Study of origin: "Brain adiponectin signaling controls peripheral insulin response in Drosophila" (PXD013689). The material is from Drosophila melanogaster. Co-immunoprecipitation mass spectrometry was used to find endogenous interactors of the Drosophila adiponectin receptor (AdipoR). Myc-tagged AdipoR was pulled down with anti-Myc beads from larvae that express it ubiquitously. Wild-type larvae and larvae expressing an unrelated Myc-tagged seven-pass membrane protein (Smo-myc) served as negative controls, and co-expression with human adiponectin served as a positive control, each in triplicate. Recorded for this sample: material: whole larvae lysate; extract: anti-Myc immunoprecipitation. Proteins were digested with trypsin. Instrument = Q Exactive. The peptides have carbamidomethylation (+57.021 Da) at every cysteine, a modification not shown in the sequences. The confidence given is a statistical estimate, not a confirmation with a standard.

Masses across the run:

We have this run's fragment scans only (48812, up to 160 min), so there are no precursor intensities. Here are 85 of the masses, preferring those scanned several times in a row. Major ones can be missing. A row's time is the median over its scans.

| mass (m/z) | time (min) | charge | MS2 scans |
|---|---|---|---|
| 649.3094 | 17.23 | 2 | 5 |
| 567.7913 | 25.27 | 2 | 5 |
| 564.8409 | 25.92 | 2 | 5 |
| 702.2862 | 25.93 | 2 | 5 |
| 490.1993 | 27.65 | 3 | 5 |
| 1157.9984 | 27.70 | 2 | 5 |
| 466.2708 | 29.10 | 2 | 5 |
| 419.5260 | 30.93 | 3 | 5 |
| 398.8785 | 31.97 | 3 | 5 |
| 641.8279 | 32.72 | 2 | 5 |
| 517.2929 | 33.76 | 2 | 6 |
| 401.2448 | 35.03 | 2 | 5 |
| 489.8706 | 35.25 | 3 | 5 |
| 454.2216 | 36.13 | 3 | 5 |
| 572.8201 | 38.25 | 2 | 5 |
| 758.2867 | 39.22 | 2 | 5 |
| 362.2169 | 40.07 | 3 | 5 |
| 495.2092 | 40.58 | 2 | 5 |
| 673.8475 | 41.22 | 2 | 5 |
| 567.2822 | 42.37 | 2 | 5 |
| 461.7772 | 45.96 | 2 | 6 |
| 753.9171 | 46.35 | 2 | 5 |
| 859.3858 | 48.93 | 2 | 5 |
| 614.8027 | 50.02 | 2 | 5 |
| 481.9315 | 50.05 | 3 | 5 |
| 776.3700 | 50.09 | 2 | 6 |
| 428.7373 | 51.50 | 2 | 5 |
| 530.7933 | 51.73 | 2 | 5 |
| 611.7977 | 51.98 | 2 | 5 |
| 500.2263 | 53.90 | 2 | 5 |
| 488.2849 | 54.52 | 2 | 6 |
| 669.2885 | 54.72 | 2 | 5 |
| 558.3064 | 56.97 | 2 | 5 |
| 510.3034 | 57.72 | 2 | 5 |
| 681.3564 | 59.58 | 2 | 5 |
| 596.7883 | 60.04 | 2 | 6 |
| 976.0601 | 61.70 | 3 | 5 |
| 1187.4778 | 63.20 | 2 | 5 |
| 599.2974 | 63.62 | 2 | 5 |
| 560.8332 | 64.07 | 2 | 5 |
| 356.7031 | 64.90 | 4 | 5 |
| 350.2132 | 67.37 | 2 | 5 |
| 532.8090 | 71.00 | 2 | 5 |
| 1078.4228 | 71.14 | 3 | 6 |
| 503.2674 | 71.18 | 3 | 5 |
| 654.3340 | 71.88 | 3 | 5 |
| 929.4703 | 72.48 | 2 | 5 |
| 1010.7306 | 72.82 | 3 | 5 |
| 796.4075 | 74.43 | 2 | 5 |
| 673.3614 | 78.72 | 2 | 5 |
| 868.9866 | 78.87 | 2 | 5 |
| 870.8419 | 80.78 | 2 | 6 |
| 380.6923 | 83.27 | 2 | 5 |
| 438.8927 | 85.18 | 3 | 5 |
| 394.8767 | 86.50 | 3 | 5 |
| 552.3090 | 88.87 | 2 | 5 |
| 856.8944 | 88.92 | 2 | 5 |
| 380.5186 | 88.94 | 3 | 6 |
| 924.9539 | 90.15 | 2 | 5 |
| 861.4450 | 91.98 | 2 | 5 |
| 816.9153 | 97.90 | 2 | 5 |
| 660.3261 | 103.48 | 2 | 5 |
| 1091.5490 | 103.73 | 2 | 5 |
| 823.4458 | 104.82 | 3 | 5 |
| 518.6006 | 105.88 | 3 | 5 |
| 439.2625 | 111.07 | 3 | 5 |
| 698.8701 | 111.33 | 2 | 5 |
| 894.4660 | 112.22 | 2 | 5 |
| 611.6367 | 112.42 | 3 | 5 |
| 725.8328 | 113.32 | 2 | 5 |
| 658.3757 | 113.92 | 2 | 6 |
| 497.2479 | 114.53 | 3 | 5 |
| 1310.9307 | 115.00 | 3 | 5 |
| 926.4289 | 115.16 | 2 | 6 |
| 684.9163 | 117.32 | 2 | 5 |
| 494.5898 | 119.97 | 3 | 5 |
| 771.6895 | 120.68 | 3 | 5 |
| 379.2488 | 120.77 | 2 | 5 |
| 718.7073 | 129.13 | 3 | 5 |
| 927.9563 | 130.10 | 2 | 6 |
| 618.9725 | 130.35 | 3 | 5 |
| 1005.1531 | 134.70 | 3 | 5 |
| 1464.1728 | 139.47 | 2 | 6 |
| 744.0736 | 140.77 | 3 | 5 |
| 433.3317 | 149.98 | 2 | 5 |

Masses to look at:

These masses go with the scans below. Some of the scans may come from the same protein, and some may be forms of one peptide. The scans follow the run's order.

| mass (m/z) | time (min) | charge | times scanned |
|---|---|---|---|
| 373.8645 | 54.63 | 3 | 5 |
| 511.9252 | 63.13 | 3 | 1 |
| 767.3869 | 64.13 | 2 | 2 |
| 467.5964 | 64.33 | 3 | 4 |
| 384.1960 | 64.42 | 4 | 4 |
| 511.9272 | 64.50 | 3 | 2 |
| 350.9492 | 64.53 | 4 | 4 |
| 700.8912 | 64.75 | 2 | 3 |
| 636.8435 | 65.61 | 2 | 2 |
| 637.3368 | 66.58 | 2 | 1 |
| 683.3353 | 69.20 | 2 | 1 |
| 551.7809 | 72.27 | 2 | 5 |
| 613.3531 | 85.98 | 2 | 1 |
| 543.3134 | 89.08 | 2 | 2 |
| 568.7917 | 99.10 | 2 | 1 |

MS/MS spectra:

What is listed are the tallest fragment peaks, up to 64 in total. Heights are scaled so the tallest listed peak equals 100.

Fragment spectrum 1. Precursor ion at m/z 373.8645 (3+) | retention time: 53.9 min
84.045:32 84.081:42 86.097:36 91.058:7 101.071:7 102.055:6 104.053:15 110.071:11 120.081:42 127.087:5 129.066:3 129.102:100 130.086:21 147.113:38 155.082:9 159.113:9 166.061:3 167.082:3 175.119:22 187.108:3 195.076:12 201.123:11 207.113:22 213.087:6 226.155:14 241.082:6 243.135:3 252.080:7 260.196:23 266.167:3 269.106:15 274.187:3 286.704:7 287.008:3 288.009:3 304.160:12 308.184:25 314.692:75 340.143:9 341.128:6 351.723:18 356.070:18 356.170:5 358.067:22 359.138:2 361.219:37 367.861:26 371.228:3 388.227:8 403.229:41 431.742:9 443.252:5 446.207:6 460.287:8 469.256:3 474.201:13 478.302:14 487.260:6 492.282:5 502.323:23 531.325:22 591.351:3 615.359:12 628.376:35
Peak identities: immonium E-H2O = 84.045, immonium K-NH3 = 84.081, a1 = 101.071, immonium E = 102.055, immonium F = 120.081, y1 = 175.119, b2-NH3 = 241.082, y4 2+ = 266.167, y2 = 304.160, y5 2+ = 314.692, precursor-H2O 3+ = 367.861, y6 2+ = 388.227, y3 = 403.229, y7 2+ = 431.742, b4-H2O = 474.201, y8-H2O 2+ = 487.260, y4 = 531.325, y5 = 628.376
Ranking:
  QESFPKVER | 99%
Protein: IP13321p (Dmel\CG15784, Q9W4C1)

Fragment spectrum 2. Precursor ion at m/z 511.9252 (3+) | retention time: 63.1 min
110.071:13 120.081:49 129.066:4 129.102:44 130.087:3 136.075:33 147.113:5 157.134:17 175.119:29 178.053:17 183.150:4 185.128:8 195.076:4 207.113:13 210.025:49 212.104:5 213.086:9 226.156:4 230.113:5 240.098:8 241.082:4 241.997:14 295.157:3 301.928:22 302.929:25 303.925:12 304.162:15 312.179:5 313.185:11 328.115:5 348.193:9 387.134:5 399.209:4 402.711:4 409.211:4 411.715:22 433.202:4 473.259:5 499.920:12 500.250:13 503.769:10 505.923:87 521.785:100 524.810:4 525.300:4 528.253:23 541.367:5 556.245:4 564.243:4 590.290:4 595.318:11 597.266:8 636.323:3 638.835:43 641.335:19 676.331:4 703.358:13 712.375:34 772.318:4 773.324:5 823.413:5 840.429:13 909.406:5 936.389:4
Against scan 1, the neutral mass is about 414.18 Da heavier. Recurring here: scan 1's y1 and y2. Shifted by that mass, divided by the ion's charge: that scan's y4 2+ to 473.259 (y7 2+ here), y5 2+ to 521.785 (y8 2+ here), y6 2+ to 595.318 (y9 2+ here), y7 2+ to 638.835 (y10 2+ here).
Peak identities: immonium F = 120.081, y1 = 175.119, internal-PK = 226.156, a2 = 230.113, b2-H2O = 240.098, b2-NH3 = 241.082, y4 2+ = 295.157, y2 = 304.162, b3-NH3 = 328.115, y6 2+ = 409.211, y3 = 433.202, y7 2+ = 473.259, precursor-H2O 3+ = 505.923, y8 2+ = 521.785, y9 2+ = 595.318, y10 2+ = 638.835, y11 2+ = 703.358
Ranking:
  QESFPKVEREER | 99%
Protein: IP13321p (Dmel\CG15784, Q9W4C1)

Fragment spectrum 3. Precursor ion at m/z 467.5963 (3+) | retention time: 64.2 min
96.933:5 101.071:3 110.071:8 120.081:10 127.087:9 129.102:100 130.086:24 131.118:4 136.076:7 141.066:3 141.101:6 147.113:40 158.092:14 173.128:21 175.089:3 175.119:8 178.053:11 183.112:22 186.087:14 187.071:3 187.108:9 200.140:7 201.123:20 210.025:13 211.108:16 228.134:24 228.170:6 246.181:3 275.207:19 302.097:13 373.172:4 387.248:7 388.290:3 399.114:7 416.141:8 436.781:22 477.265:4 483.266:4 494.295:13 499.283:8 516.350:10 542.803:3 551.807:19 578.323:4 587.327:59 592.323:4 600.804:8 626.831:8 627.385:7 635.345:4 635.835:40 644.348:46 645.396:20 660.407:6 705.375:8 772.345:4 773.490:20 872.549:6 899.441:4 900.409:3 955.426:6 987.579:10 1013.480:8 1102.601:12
Peak identities: immonium Q = 101.071, y1-H2O = 129.102, y1-NH3 = 130.086, y1 = 147.113, internal-NA-CO = 158.092, internal-NA = 186.087, internal-AD = 187.071, a2 = 200.140, b2-NH3 = 211.108, b2 = 228.134, internal-VK = 228.170, y2 = 275.207, internal-ADD = 302.097, y6 2+ = 387.248, y3 = 388.290, internal-NADD = 416.141, y7 2+ = 436.781, y8 2+ = 494.295, internal-KEQI = 499.283, y4 = 516.350, y9-H2O 2+ = 542.803, y9 2+ = 551.807, y10-H2O 2+ = 578.323, y10 2+ = 587.327, y5-H2O = 627.385, y11-H2O 2+ = 635.345, y11-NH3 2+ = 635.835, y11 2+ = 644.348, y5 = 645.396, y6 = 773.490, y7 = 872.549, y8 = 987.579, b9 = 1013.480, y9 = 1102.601
Ranking:
  LNADDVKEQIKK | 99%
Protein: Small ribosomal subunit protein uS15 (RpS13, Q03334)

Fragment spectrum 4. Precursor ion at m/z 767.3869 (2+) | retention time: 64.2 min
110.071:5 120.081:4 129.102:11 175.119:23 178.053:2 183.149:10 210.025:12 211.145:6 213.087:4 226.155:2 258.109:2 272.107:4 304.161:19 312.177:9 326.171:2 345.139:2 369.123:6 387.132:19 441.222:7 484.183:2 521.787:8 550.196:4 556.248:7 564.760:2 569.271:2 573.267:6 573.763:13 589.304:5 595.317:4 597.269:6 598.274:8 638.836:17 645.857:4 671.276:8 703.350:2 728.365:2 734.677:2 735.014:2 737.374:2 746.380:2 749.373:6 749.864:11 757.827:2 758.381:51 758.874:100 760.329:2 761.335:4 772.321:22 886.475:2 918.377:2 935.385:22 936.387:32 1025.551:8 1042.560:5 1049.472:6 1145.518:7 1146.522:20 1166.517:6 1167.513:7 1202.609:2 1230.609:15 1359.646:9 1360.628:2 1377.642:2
The same neutral mass as scan 2, at another charge. The peaks in common include scan 2's y1, y2, y8 2+, y9 2+, y10 2+ and y11 2+.
Peak identities: immonium F = 120.081, y1 = 175.119, internal-PK = 226.155, b2 = 258.109, y2 = 304.161, b3 = 345.139, y8 2+ = 521.787, y4 = 589.304, y9 2+ = 595.317, y10 2+ = 638.836, y11 2+ = 703.350, precursor-H2O 2+ = 758.381, precursor-NH3 2+ = 758.874, y8-NH3 = 1025.551, y8 = 1042.560, a10 = 1202.609, b10 = 1230.609, b11 = 1359.646
Ranking:
  QESFPKVEREER | 99%
Protein: IP13321p (Dmel\CG15784, Q9W4C1)

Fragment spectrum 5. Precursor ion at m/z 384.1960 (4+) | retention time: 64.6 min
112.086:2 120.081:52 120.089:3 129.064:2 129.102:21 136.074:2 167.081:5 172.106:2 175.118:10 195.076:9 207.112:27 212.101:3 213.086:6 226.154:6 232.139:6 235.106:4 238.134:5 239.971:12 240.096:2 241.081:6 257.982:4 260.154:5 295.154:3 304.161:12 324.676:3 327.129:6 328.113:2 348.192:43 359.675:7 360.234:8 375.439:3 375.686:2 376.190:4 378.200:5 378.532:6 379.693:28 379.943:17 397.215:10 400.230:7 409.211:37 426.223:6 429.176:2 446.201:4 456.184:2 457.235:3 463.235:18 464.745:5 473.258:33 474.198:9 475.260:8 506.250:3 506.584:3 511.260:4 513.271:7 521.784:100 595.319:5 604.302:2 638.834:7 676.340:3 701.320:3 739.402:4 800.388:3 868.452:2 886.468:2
Same neutral mass as scan 2, at another charge. The peaks in common include that scan's y1, y2, y4 2+, y6 2+, y7 2+, y8 2+, y9 2+ and y10 2+.
Peak identities: immonium R-NH3 = 112.086, immonium F = 120.081, y1 = 175.118, internal-SF-CO = 207.112, internal-PK = 226.154, internal-SF = 235.106, b2-H2O = 240.096, b2-NH3 = 241.081, y4 2+ = 295.154, y2 = 304.161, b3-H2O = 327.129, b3-NH3 = 328.113, y8 3+ = 348.192, y5 2+ = 359.675, precursor-H2O 4+ = 379.693, precursor-NH3 4+ = 379.943, y9 3+ = 397.215, y6 2+ = 409.211, y10 3+ = 426.223, y7-NH3 2+ = 464.745, y7 2+ = 473.258, b4-H2O = 474.198, y8-NH3 2+ = 513.271, y8 2+ = 521.784, y9 2+ = 595.319, y10 2+ = 638.834, y5-NH3 = 701.320, internal-PKVERE = 739.402, y6-NH3 = 800.388
Ranking:
  QESFPKVEREER | 99%
Protein: IP13321p (Dmel\CG15784, Q9W4C1)

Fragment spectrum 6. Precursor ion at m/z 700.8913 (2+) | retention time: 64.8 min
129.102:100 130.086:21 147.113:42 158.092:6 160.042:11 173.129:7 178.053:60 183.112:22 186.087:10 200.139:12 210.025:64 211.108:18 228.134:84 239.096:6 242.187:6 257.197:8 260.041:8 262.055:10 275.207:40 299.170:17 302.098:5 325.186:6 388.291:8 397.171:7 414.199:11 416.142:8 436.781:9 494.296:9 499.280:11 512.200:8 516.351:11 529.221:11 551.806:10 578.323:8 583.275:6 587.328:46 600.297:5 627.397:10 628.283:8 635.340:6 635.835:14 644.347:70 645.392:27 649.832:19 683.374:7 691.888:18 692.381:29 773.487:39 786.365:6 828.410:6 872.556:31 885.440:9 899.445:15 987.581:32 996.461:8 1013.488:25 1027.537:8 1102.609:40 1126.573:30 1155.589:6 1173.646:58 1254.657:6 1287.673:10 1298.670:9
Same neutral mass as scan 3, at another charge. Shared peaks include that scan's y7, y7 2+, y8, y8 2+, y9, y9 2+, y10 2+ and y11 2+.
Peak identities: y1-H2O = 129.102, y1-NH3 = 130.086, y1 = 147.113, internal-NA-CO = 158.092, internal-NA = 186.087, a2 = 200.139, b2-NH3 = 211.108, b2 = 228.134, internal-IK = 242.187, y2-H2O = 257.197, y2 = 275.207, b3 = 299.170, internal-ADD = 302.098, y3 = 388.291, b4-NH3 = 397.171, b4 = 414.199, internal-NADD = 416.142, y7 2+ = 436.781, y8 2+ = 494.296, b5-NH3 = 512.200, y4 = 516.351, b5 = 529.221, y9 2+ = 551.806, y10-H2O 2+ = 578.323, y10 2+ = 587.328, y11-H2O 2+ = 635.340, y11-NH3 2+ = 635.835, y11 2+ = 644.347, y5 = 645.392, precursor-H2O 2+ = 691.888, precursor-NH3 2+ = 692.381, y6 = 773.487, y7 = 872.556, y8 = 987.581, b9-NH3 = 996.461, b9 = 1013.488, y9 = 1102.609, b10 = 1126.573, y10 = 1173.646, b11 = 1254.657
Ranking:
  LNADDVKEQIKK | 99%
Protein: Small ribosomal subunit protein uS15 (RpS13, Q03334)

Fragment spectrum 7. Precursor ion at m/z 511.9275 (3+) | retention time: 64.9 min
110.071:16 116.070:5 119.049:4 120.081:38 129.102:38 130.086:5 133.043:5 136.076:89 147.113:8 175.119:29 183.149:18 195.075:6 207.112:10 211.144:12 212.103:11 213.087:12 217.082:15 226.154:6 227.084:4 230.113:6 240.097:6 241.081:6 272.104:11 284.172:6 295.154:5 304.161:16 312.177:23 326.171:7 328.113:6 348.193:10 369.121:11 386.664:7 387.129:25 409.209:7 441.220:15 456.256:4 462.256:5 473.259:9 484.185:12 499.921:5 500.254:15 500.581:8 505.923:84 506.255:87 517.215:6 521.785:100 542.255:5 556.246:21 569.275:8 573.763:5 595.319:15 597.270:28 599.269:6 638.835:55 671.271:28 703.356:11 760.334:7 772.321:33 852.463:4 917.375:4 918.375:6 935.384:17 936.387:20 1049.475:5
Same neutral mass as scan 4, in a different charge state. Shared peaks include that scan's y1, y2, y8 2+, y9 2+, y10 2+ and y11 2+.
Peak identities: immonium F = 120.081, y1 = 175.119, internal-ES = 217.082, internal-PK = 226.154, a2 = 230.113, b2-H2O = 240.097, b2-NH3 = 241.081, y4 2+ = 295.154, y2 = 304.161, b3-NH3 = 328.113, y6 2+ = 409.209, y7 2+ = 473.259, precursor-H2O 3+ = 505.923, precursor-NH3 3+ = 506.255, y8 2+ = 521.785, y9 2+ = 595.319, y10 2+ = 638.835, y11 2+ = 703.356
Ranking:
  QESFPKVEREER | 99%
Protein: IP13321p (Dmel\CG15784, Q9W4C1)

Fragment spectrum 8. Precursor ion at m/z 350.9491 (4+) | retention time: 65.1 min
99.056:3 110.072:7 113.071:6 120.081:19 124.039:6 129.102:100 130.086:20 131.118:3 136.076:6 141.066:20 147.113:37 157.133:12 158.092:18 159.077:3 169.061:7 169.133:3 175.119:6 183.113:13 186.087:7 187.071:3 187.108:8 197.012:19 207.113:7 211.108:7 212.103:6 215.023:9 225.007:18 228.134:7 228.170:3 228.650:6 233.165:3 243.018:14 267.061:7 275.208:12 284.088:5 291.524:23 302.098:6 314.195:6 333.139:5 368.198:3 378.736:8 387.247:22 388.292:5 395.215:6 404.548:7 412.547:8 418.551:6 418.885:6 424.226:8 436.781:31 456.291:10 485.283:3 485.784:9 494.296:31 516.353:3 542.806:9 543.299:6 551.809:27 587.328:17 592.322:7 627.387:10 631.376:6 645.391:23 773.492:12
Same neutral mass as scan 3, at another charge. Recurring here: that scan's y4, y5, y6, y6 2+, y7 2+, y8 2+, y9 2+ and y10 2+.
Peak identities: y1-H2O = 129.102, y1-NH3 = 130.086, y1 = 147.113, internal-NA-CO = 158.092, internal-AD-CO = 159.077, internal-NA = 186.087, internal-AD = 187.071, b2-NH3 = 211.108, b2 = 228.134, internal-VK = 228.170, y2 = 275.208, y7 3+ = 291.524, internal-ADD = 302.098, y5-H2O 2+ = 314.195, y6-NH3 2+ = 378.736, y6 2+ = 387.247, y3 = 388.292, y7 2+ = 436.781, y8-NH3 2+ = 485.784, y8 2+ = 494.296, y4 = 516.353, y9-H2O 2+ = 542.806, y9-NH3 2+ = 543.299, y9 2+ = 551.809, y10 2+ = 587.328, y5-H2O = 627.387, y5 = 645.391, y6 = 773.492
Ranking:
  LNADDVKEQIKK | 99%
Protein: Small ribosomal subunit protein uS15 (RpS13, Q03334)

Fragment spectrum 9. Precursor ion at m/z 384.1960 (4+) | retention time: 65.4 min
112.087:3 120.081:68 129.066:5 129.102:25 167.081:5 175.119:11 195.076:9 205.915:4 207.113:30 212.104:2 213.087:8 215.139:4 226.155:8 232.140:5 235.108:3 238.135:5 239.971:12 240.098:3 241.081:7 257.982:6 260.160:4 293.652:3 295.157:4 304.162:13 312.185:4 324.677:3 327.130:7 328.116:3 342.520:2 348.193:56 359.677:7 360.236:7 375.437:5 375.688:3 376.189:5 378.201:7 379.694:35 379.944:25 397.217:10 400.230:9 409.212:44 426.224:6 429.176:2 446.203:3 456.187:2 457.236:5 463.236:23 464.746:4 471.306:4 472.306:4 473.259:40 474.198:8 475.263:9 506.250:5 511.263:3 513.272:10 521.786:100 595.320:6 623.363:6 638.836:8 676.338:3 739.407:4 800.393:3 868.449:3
Same precursor as scan 5. The peaks in common include scan 5's y6 2+, y7 2+, y8 2+, y8 3+, y9 2+, y9 3+, y10 2+ and y10 3+.
Peak identities: immonium R-NH3 = 112.087, immonium F = 120.081, y1 = 175.119, internal-SF-CO = 207.113, internal-PK = 226.155, internal-SF = 235.108, b2-H2O = 240.098, b2-NH3 = 241.081, y4 2+ = 295.157, y2 = 304.162, b3-H2O = 327.130, b3-NH3 = 328.116, y8 3+ = 348.193, y5 2+ = 359.677, precursor-H2O 4+ = 379.694, precursor-NH3 4+ = 379.944, y9 3+ = 397.217, y6 2+ = 409.212, y10 3+ = 426.224, y7-NH3 2+ = 464.746, y7 2+ = 473.259, b4-H2O = 474.198, y8-NH3 2+ = 513.272, y8 2+ = 521.786, y9 2+ = 595.320, y10 2+ = 638.836, internal-PKVERE = 739.407, y6-NH3 = 800.393
Ranking:
  QESFPKVEREER | 99%
Protein: IP13321p (Dmel\CG15784, Q9W4C1)

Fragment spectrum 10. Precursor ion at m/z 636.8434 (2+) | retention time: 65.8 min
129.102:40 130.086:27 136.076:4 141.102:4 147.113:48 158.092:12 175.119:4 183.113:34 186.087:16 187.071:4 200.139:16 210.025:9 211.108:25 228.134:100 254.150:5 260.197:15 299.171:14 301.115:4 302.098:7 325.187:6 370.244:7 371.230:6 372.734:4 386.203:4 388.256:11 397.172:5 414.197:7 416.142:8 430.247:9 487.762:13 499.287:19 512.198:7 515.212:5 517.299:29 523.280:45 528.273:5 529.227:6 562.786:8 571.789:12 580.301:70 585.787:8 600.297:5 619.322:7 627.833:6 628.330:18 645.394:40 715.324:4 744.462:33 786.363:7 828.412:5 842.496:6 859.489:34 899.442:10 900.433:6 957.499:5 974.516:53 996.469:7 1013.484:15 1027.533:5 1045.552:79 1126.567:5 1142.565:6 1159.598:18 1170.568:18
Relative to scan 3, the neutral mass is about 128.09 Da lighter. Shared peaks include that scan's b2, b9 and y1. Shifted by that mass: that scan's y3 to 260.197 (y2 here), y4 to 388.256 (y3 here), y5 to 517.299 (y4 here), y6 to 645.394 (y5 here), y7 to 744.462 (y6 here).
Peak identities: y1-H2O = 129.102, y1-NH3 = 130.086, y1 = 147.113, internal-NA-CO = 158.092, internal-NA = 186.087, internal-AD = 187.071, a2 = 200.139, b2-NH3 = 211.108, b2 = 228.134, y2 = 260.197, b3 = 299.171, internal-NAD = 301.115, internal-ADD = 302.098, y3-H2O = 370.244, y3-NH3 = 371.230, y6 2+ = 372.734, a4 = 386.203, y3 = 388.256, b4-NH3 = 397.172, b4 = 414.197, internal-NADD = 416.142, y7 2+ = 430.247, y8 2+ = 487.762, y4-H2O = 499.287, b5-NH3 = 512.198, y4 = 517.299, y9 2+ = 523.280, b5 = 529.227, y10-NH3 2+ = 571.789, y10 2+ = 580.301, precursor-H2O 2+ = 627.833, precursor-NH3 2+ = 628.330, y5 = 645.394, y6 = 744.462, y7 = 859.489, y8 = 974.516, b9-NH3 = 996.469, b9 = 1013.484, y9-H2O = 1027.533, y9 = 1045.552, b10 = 1126.567, y10-NH3 = 1142.565, y10 = 1159.598
Ranking:
  LNADDVKEQIK | 99%
Protein: Small ribosomal subunit protein uS15 (RpS13, Q03334)

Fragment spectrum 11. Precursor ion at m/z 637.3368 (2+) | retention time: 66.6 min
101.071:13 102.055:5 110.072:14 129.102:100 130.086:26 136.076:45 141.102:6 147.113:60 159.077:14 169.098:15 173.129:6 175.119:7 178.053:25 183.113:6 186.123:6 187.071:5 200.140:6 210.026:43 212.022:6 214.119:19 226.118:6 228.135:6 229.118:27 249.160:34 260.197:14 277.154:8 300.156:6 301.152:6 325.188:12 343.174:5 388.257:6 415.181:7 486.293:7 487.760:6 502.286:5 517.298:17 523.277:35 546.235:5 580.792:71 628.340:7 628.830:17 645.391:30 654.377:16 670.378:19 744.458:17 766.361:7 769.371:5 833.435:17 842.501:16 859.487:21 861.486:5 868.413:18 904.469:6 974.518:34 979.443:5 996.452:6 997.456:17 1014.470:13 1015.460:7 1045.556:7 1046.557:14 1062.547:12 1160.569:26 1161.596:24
Against scan 10, this peptide measures about 0.99 Da heavier. Recurring here: that scan's y4, y5, y6, y7, y8, y8 2+, y9 and y9 2+. Shifted by that mass: that scan's b2 to 229.118, b3 to 300.156, b4 to 415.181, b9 to 1014.470, y10 to 1160.569.
Peak identities: immonium Q = 101.071, immonium E = 102.055, y1-H2O = 129.102, y1-NH3 = 130.086, y1 = 147.113, internal-N[Deamidated]A-CO = 159.077, internal-N[Deamidated]A = 187.071, b2 = 229.118, y2 = 260.197, b3 = 300.156, y3 = 388.257, b4 = 415.181, y8 2+ = 487.760, y4 = 517.298, y9 2+ = 523.277, y10 2+ = 580.792, y5 = 645.391, y6 = 744.458, y7 = 859.487, b8-H2O = 868.413, y8 = 974.518, b9-H2O = 996.452, b9-NH3 = 997.456, b9 = 1014.470, y9 = 1045.556, y10 = 1160.569
Ranking:
  LN[Deamidated]ADDVKEQIK | 99%
Protein: Small ribosomal subunit protein uS15 (RpS13, Q03334)

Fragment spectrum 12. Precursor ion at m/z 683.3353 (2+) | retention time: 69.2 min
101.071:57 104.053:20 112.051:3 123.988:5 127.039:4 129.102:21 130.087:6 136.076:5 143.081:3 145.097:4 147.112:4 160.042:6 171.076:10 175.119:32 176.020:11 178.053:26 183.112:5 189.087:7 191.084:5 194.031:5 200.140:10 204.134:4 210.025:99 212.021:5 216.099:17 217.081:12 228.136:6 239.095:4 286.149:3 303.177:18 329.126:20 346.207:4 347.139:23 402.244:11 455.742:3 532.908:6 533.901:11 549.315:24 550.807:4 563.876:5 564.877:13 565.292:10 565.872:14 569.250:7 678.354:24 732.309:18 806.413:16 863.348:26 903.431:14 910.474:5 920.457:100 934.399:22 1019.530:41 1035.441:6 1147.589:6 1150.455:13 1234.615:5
Peak identities: immonium Q = 101.071, immonium M = 104.053, y1 = 175.119, a2 = 191.084, internal-QV-CO = 200.140, internal-SQ = 216.099, internal-QV = 228.136, y2-NH3 = 286.149, y2 = 303.177, b3-H2O = 329.126, b3 = 347.139, y3 = 402.244, y4 = 549.315, y9-H2O 2+ = 565.292, y5 = 678.354, y6 = 806.413, y7-NH3 = 903.431, y7 = 920.457, y8 = 1019.530, y9 = 1147.589, y10 = 1234.615
Ranking:
  MSQVNQEFVQR | 99%
Protein: Probable cytochrome P450 12a4, mitochondrial (Cyp12a4, Q9VE00)

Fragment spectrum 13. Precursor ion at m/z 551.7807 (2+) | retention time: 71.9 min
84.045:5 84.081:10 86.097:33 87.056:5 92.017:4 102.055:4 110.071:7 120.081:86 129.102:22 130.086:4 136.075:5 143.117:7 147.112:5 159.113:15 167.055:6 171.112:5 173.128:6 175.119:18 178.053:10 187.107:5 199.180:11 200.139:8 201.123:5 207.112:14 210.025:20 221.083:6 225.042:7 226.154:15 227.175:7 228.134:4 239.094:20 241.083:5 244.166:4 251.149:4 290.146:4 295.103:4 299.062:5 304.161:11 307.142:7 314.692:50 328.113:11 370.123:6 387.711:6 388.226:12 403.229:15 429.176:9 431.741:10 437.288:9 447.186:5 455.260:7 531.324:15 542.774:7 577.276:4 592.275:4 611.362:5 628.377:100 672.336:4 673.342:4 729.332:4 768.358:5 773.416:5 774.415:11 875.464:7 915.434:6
Compared with scan 1, the neutral mass is about 17.02 Da lighter. Recurring here: that scan's y1, y2, y3, y4, y5, y5 2+, y6 2+ and y7 2+.
Peak identities: a1 = 84.045, immonium K-NH3 = 84.081, immonium E = 102.055, immonium F = 120.081, y1 = 175.119, internal-PK = 226.154, b2 = 241.083, y2 = 304.161, y5 2+ = 314.692, b3 = 328.113, y6 2+ = 388.226, y3 = 403.229, y7 2+ = 431.741, y4 = 531.324, precursor-H2O 2+ = 542.774, y5 = 628.377
Ranking:
  [Gln->pyro-Glu]-QESFPKVER | 99%
Protein: IP13321p (Dmel\CG15784, Q9W4C1)

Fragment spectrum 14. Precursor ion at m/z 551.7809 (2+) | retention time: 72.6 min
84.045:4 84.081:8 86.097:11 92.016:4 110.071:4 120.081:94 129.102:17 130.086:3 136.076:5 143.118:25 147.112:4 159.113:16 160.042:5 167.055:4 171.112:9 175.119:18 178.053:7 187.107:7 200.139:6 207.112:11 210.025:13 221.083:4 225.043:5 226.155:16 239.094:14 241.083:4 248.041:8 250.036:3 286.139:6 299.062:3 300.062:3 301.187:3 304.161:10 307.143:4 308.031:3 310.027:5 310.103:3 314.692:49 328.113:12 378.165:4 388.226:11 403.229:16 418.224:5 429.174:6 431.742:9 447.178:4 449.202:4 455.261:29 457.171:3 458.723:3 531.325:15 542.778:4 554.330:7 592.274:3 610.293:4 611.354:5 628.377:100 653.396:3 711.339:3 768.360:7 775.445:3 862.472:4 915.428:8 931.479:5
The same precursor as scan 13. Shared peaks include that scan's y1, y2, y3, y4, y5, y5 2+, y6 2+ and y7 2+.
Peak identities: a1 = 84.045, immonium K-NH3 = 84.081, immonium F = 120.081, y1 = 175.119, internal-PK = 226.155, b2 = 241.083, y2 = 304.161, b3-H2O = 310.103, y5 2+ = 314.692, b3 = 328.113, y6 2+ = 388.226, y3 = 403.229, y7 2+ = 431.742, b4-H2O = 457.171, y4 = 531.325, precursor-H2O 2+ = 542.778, y5-NH3 = 611.354, y5 = 628.377, y6 = 775.445, y7 = 862.472
Ranking:
  [Gln->pyro-Glu]-QESFPKVER | 99%
Protein: IP13321p (Dmel\CG15784, Q9W4C1)

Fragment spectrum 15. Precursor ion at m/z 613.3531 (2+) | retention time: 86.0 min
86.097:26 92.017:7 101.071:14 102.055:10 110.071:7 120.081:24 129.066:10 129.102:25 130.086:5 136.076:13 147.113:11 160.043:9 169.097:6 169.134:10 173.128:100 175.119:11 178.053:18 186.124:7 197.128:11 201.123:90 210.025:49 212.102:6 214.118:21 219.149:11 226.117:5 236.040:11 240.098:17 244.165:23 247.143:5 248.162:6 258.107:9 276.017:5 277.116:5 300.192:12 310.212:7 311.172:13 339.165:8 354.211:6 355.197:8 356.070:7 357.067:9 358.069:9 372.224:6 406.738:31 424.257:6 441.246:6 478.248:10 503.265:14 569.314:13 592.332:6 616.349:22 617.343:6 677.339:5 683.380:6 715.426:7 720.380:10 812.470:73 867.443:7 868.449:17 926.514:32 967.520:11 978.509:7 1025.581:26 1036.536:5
Peak identities: immonium L/I = 86.097, immonium Q = 101.071, y1-H2O = 129.102, y1-NH3 = 130.086, y1 = 147.113, internal-PV-CO = 169.134, a2 = 173.128, internal-VN-CO = 186.124, internal-PV = 197.128, b2 = 201.123, internal-NP = 212.102, internal-VN = 214.118, internal-QP = 226.117, y2 = 244.165, b3 = 300.192, internal-PVL = 310.212, internal-VNP = 311.172, y3-H2O = 354.211, y3-NH3 = 355.197, y3 = 372.224, y7 2+ = 406.738, internal-NPVL = 424.257, y4 = 503.265, internal-PVLMQ = 569.314, y5 = 616.349, y7 = 812.470, y8 = 926.514, y9 = 1025.581
Ranking:
  TVVNPVLMQPK | 95%
Protein: Probable cytochrome P450 12a4, mitochondrial (Cyp12a4, Q9VE00)

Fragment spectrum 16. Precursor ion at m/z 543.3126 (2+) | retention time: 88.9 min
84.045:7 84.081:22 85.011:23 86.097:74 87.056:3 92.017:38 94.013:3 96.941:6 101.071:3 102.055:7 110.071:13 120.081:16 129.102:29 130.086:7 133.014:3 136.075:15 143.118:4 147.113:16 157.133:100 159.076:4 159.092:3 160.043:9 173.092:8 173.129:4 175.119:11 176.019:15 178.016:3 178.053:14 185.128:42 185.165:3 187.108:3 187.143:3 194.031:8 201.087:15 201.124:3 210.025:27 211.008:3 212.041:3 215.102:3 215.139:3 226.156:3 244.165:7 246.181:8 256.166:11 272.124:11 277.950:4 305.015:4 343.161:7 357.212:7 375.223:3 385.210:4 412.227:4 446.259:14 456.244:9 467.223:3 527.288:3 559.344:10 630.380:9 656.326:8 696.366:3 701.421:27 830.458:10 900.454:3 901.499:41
Peak identities: immonium E-H2O = 84.045, immonium K-NH3 = 84.081, immonium L/I = 86.097, immonium E = 102.055, y1-H2O = 129.102, y1-NH3 = 130.086, y1 = 147.113, a2 = 157.133, internal-AE-CO = 173.092, b2 = 185.128, internal-AE = 201.087, y2 = 246.181, b3 = 256.166, internal-AEA = 272.124, internal-AEAA = 343.161, y3-H2O = 357.212, y3 = 375.223, b4 = 385.210, y4 = 446.259, b5 = 456.244, b6 = 527.288, y5 = 559.344, y6 = 630.380, y7 = 701.421, y8 = 830.458, y9 = 901.499
Ranking:
  AIAEAALAEVK | 99%
Protein: Protein disulfide-isomerase A6 homolog (CaBP1, Q9V438)

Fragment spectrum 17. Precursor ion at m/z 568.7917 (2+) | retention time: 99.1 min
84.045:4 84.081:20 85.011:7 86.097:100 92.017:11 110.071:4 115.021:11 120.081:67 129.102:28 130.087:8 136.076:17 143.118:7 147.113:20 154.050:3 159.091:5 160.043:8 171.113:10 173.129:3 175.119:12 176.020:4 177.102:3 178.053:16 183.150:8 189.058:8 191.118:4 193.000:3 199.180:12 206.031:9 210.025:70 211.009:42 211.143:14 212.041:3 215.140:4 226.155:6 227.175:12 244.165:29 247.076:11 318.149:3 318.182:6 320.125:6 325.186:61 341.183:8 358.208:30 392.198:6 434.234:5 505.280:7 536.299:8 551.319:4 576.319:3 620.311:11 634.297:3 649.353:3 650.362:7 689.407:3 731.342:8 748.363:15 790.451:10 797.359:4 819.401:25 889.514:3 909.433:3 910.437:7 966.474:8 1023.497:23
Peak identities: immonium Q-NH3 = 84.045, immonium K-NH3 = 84.081, immonium L/I = 86.097, immonium F = 120.081, y1-H2O = 129.102, y1-NH3 = 130.087, a2 = 143.118, y1 = 147.113, b2 = 171.113, b3 = 318.182, y3 = 392.198, y4 = 505.280, y5 = 620.311, y6-NH3 = 731.342, y6 = 748.363, y7 = 819.401, y8 = 966.474, y9 = 1023.497
Ranking:
  IGFAQDLNMK | 99%
Protein: Megalin, isoform A (mgl, A8JTM7)

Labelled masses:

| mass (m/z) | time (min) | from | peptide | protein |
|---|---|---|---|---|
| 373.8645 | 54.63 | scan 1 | QESFPKVER | IP13321p (Q9W4C1) |
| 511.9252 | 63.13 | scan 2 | QESFPKVEREER | IP13321p (Q9W4C1) |
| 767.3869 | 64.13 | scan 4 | QESFPKVEREER | IP13321p (Q9W4C1) |
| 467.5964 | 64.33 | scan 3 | LNADDVKEQIKK | RpS13 |
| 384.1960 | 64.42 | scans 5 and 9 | QESFPKVEREER | IP13321p (Q9W4C1) |
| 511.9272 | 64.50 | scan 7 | QESFPKVEREER | IP13321p (Q9W4C1) |
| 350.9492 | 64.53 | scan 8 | LNADDVKEQIKK | RpS13 |
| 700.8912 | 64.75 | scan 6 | LNADDVKEQIKK | RpS13 |
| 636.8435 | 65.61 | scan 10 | LNADDVKEQIK | RpS13 |
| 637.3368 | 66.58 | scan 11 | LN[Deamidated]ADDVKEQIK | RpS13 |
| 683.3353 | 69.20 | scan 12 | MSQVNQEFVQR | Cyp12a4 |
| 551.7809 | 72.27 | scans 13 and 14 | [Gln->pyro-Glu]-QESFPKVER | IP13321p (Q9W4C1) |
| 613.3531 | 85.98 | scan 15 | TVVNPVLMQPK | Cyp12a4 |
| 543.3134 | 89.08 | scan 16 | AIAEAALAEVK | CaBP1 |
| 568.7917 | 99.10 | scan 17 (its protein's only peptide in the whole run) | IGFAQDLNMK | mgl (rests on one peptide) |

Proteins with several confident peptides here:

- Scans 1, 2, 4, 5, 7, 9, 13 and 14: 2 peptides of IP13321p (Dmel\CG15784, Q9W4C1). These scans cover residues 512-523 of its 554 residues.
- Scans 3, 6, 8, 10 and 11: 2 peptides of Small ribosomal subunit protein uS15 (RpS13, Q03334). These scans cover residues 28-39 of its 151 residues.
- Scans 12 and 15: 2 peptides of Probable cytochrome P450 12a4, mitochondrial (Cyp12a4, Q9VE00). These scans cover residues 159-169 and 178-188 of its 536 residues.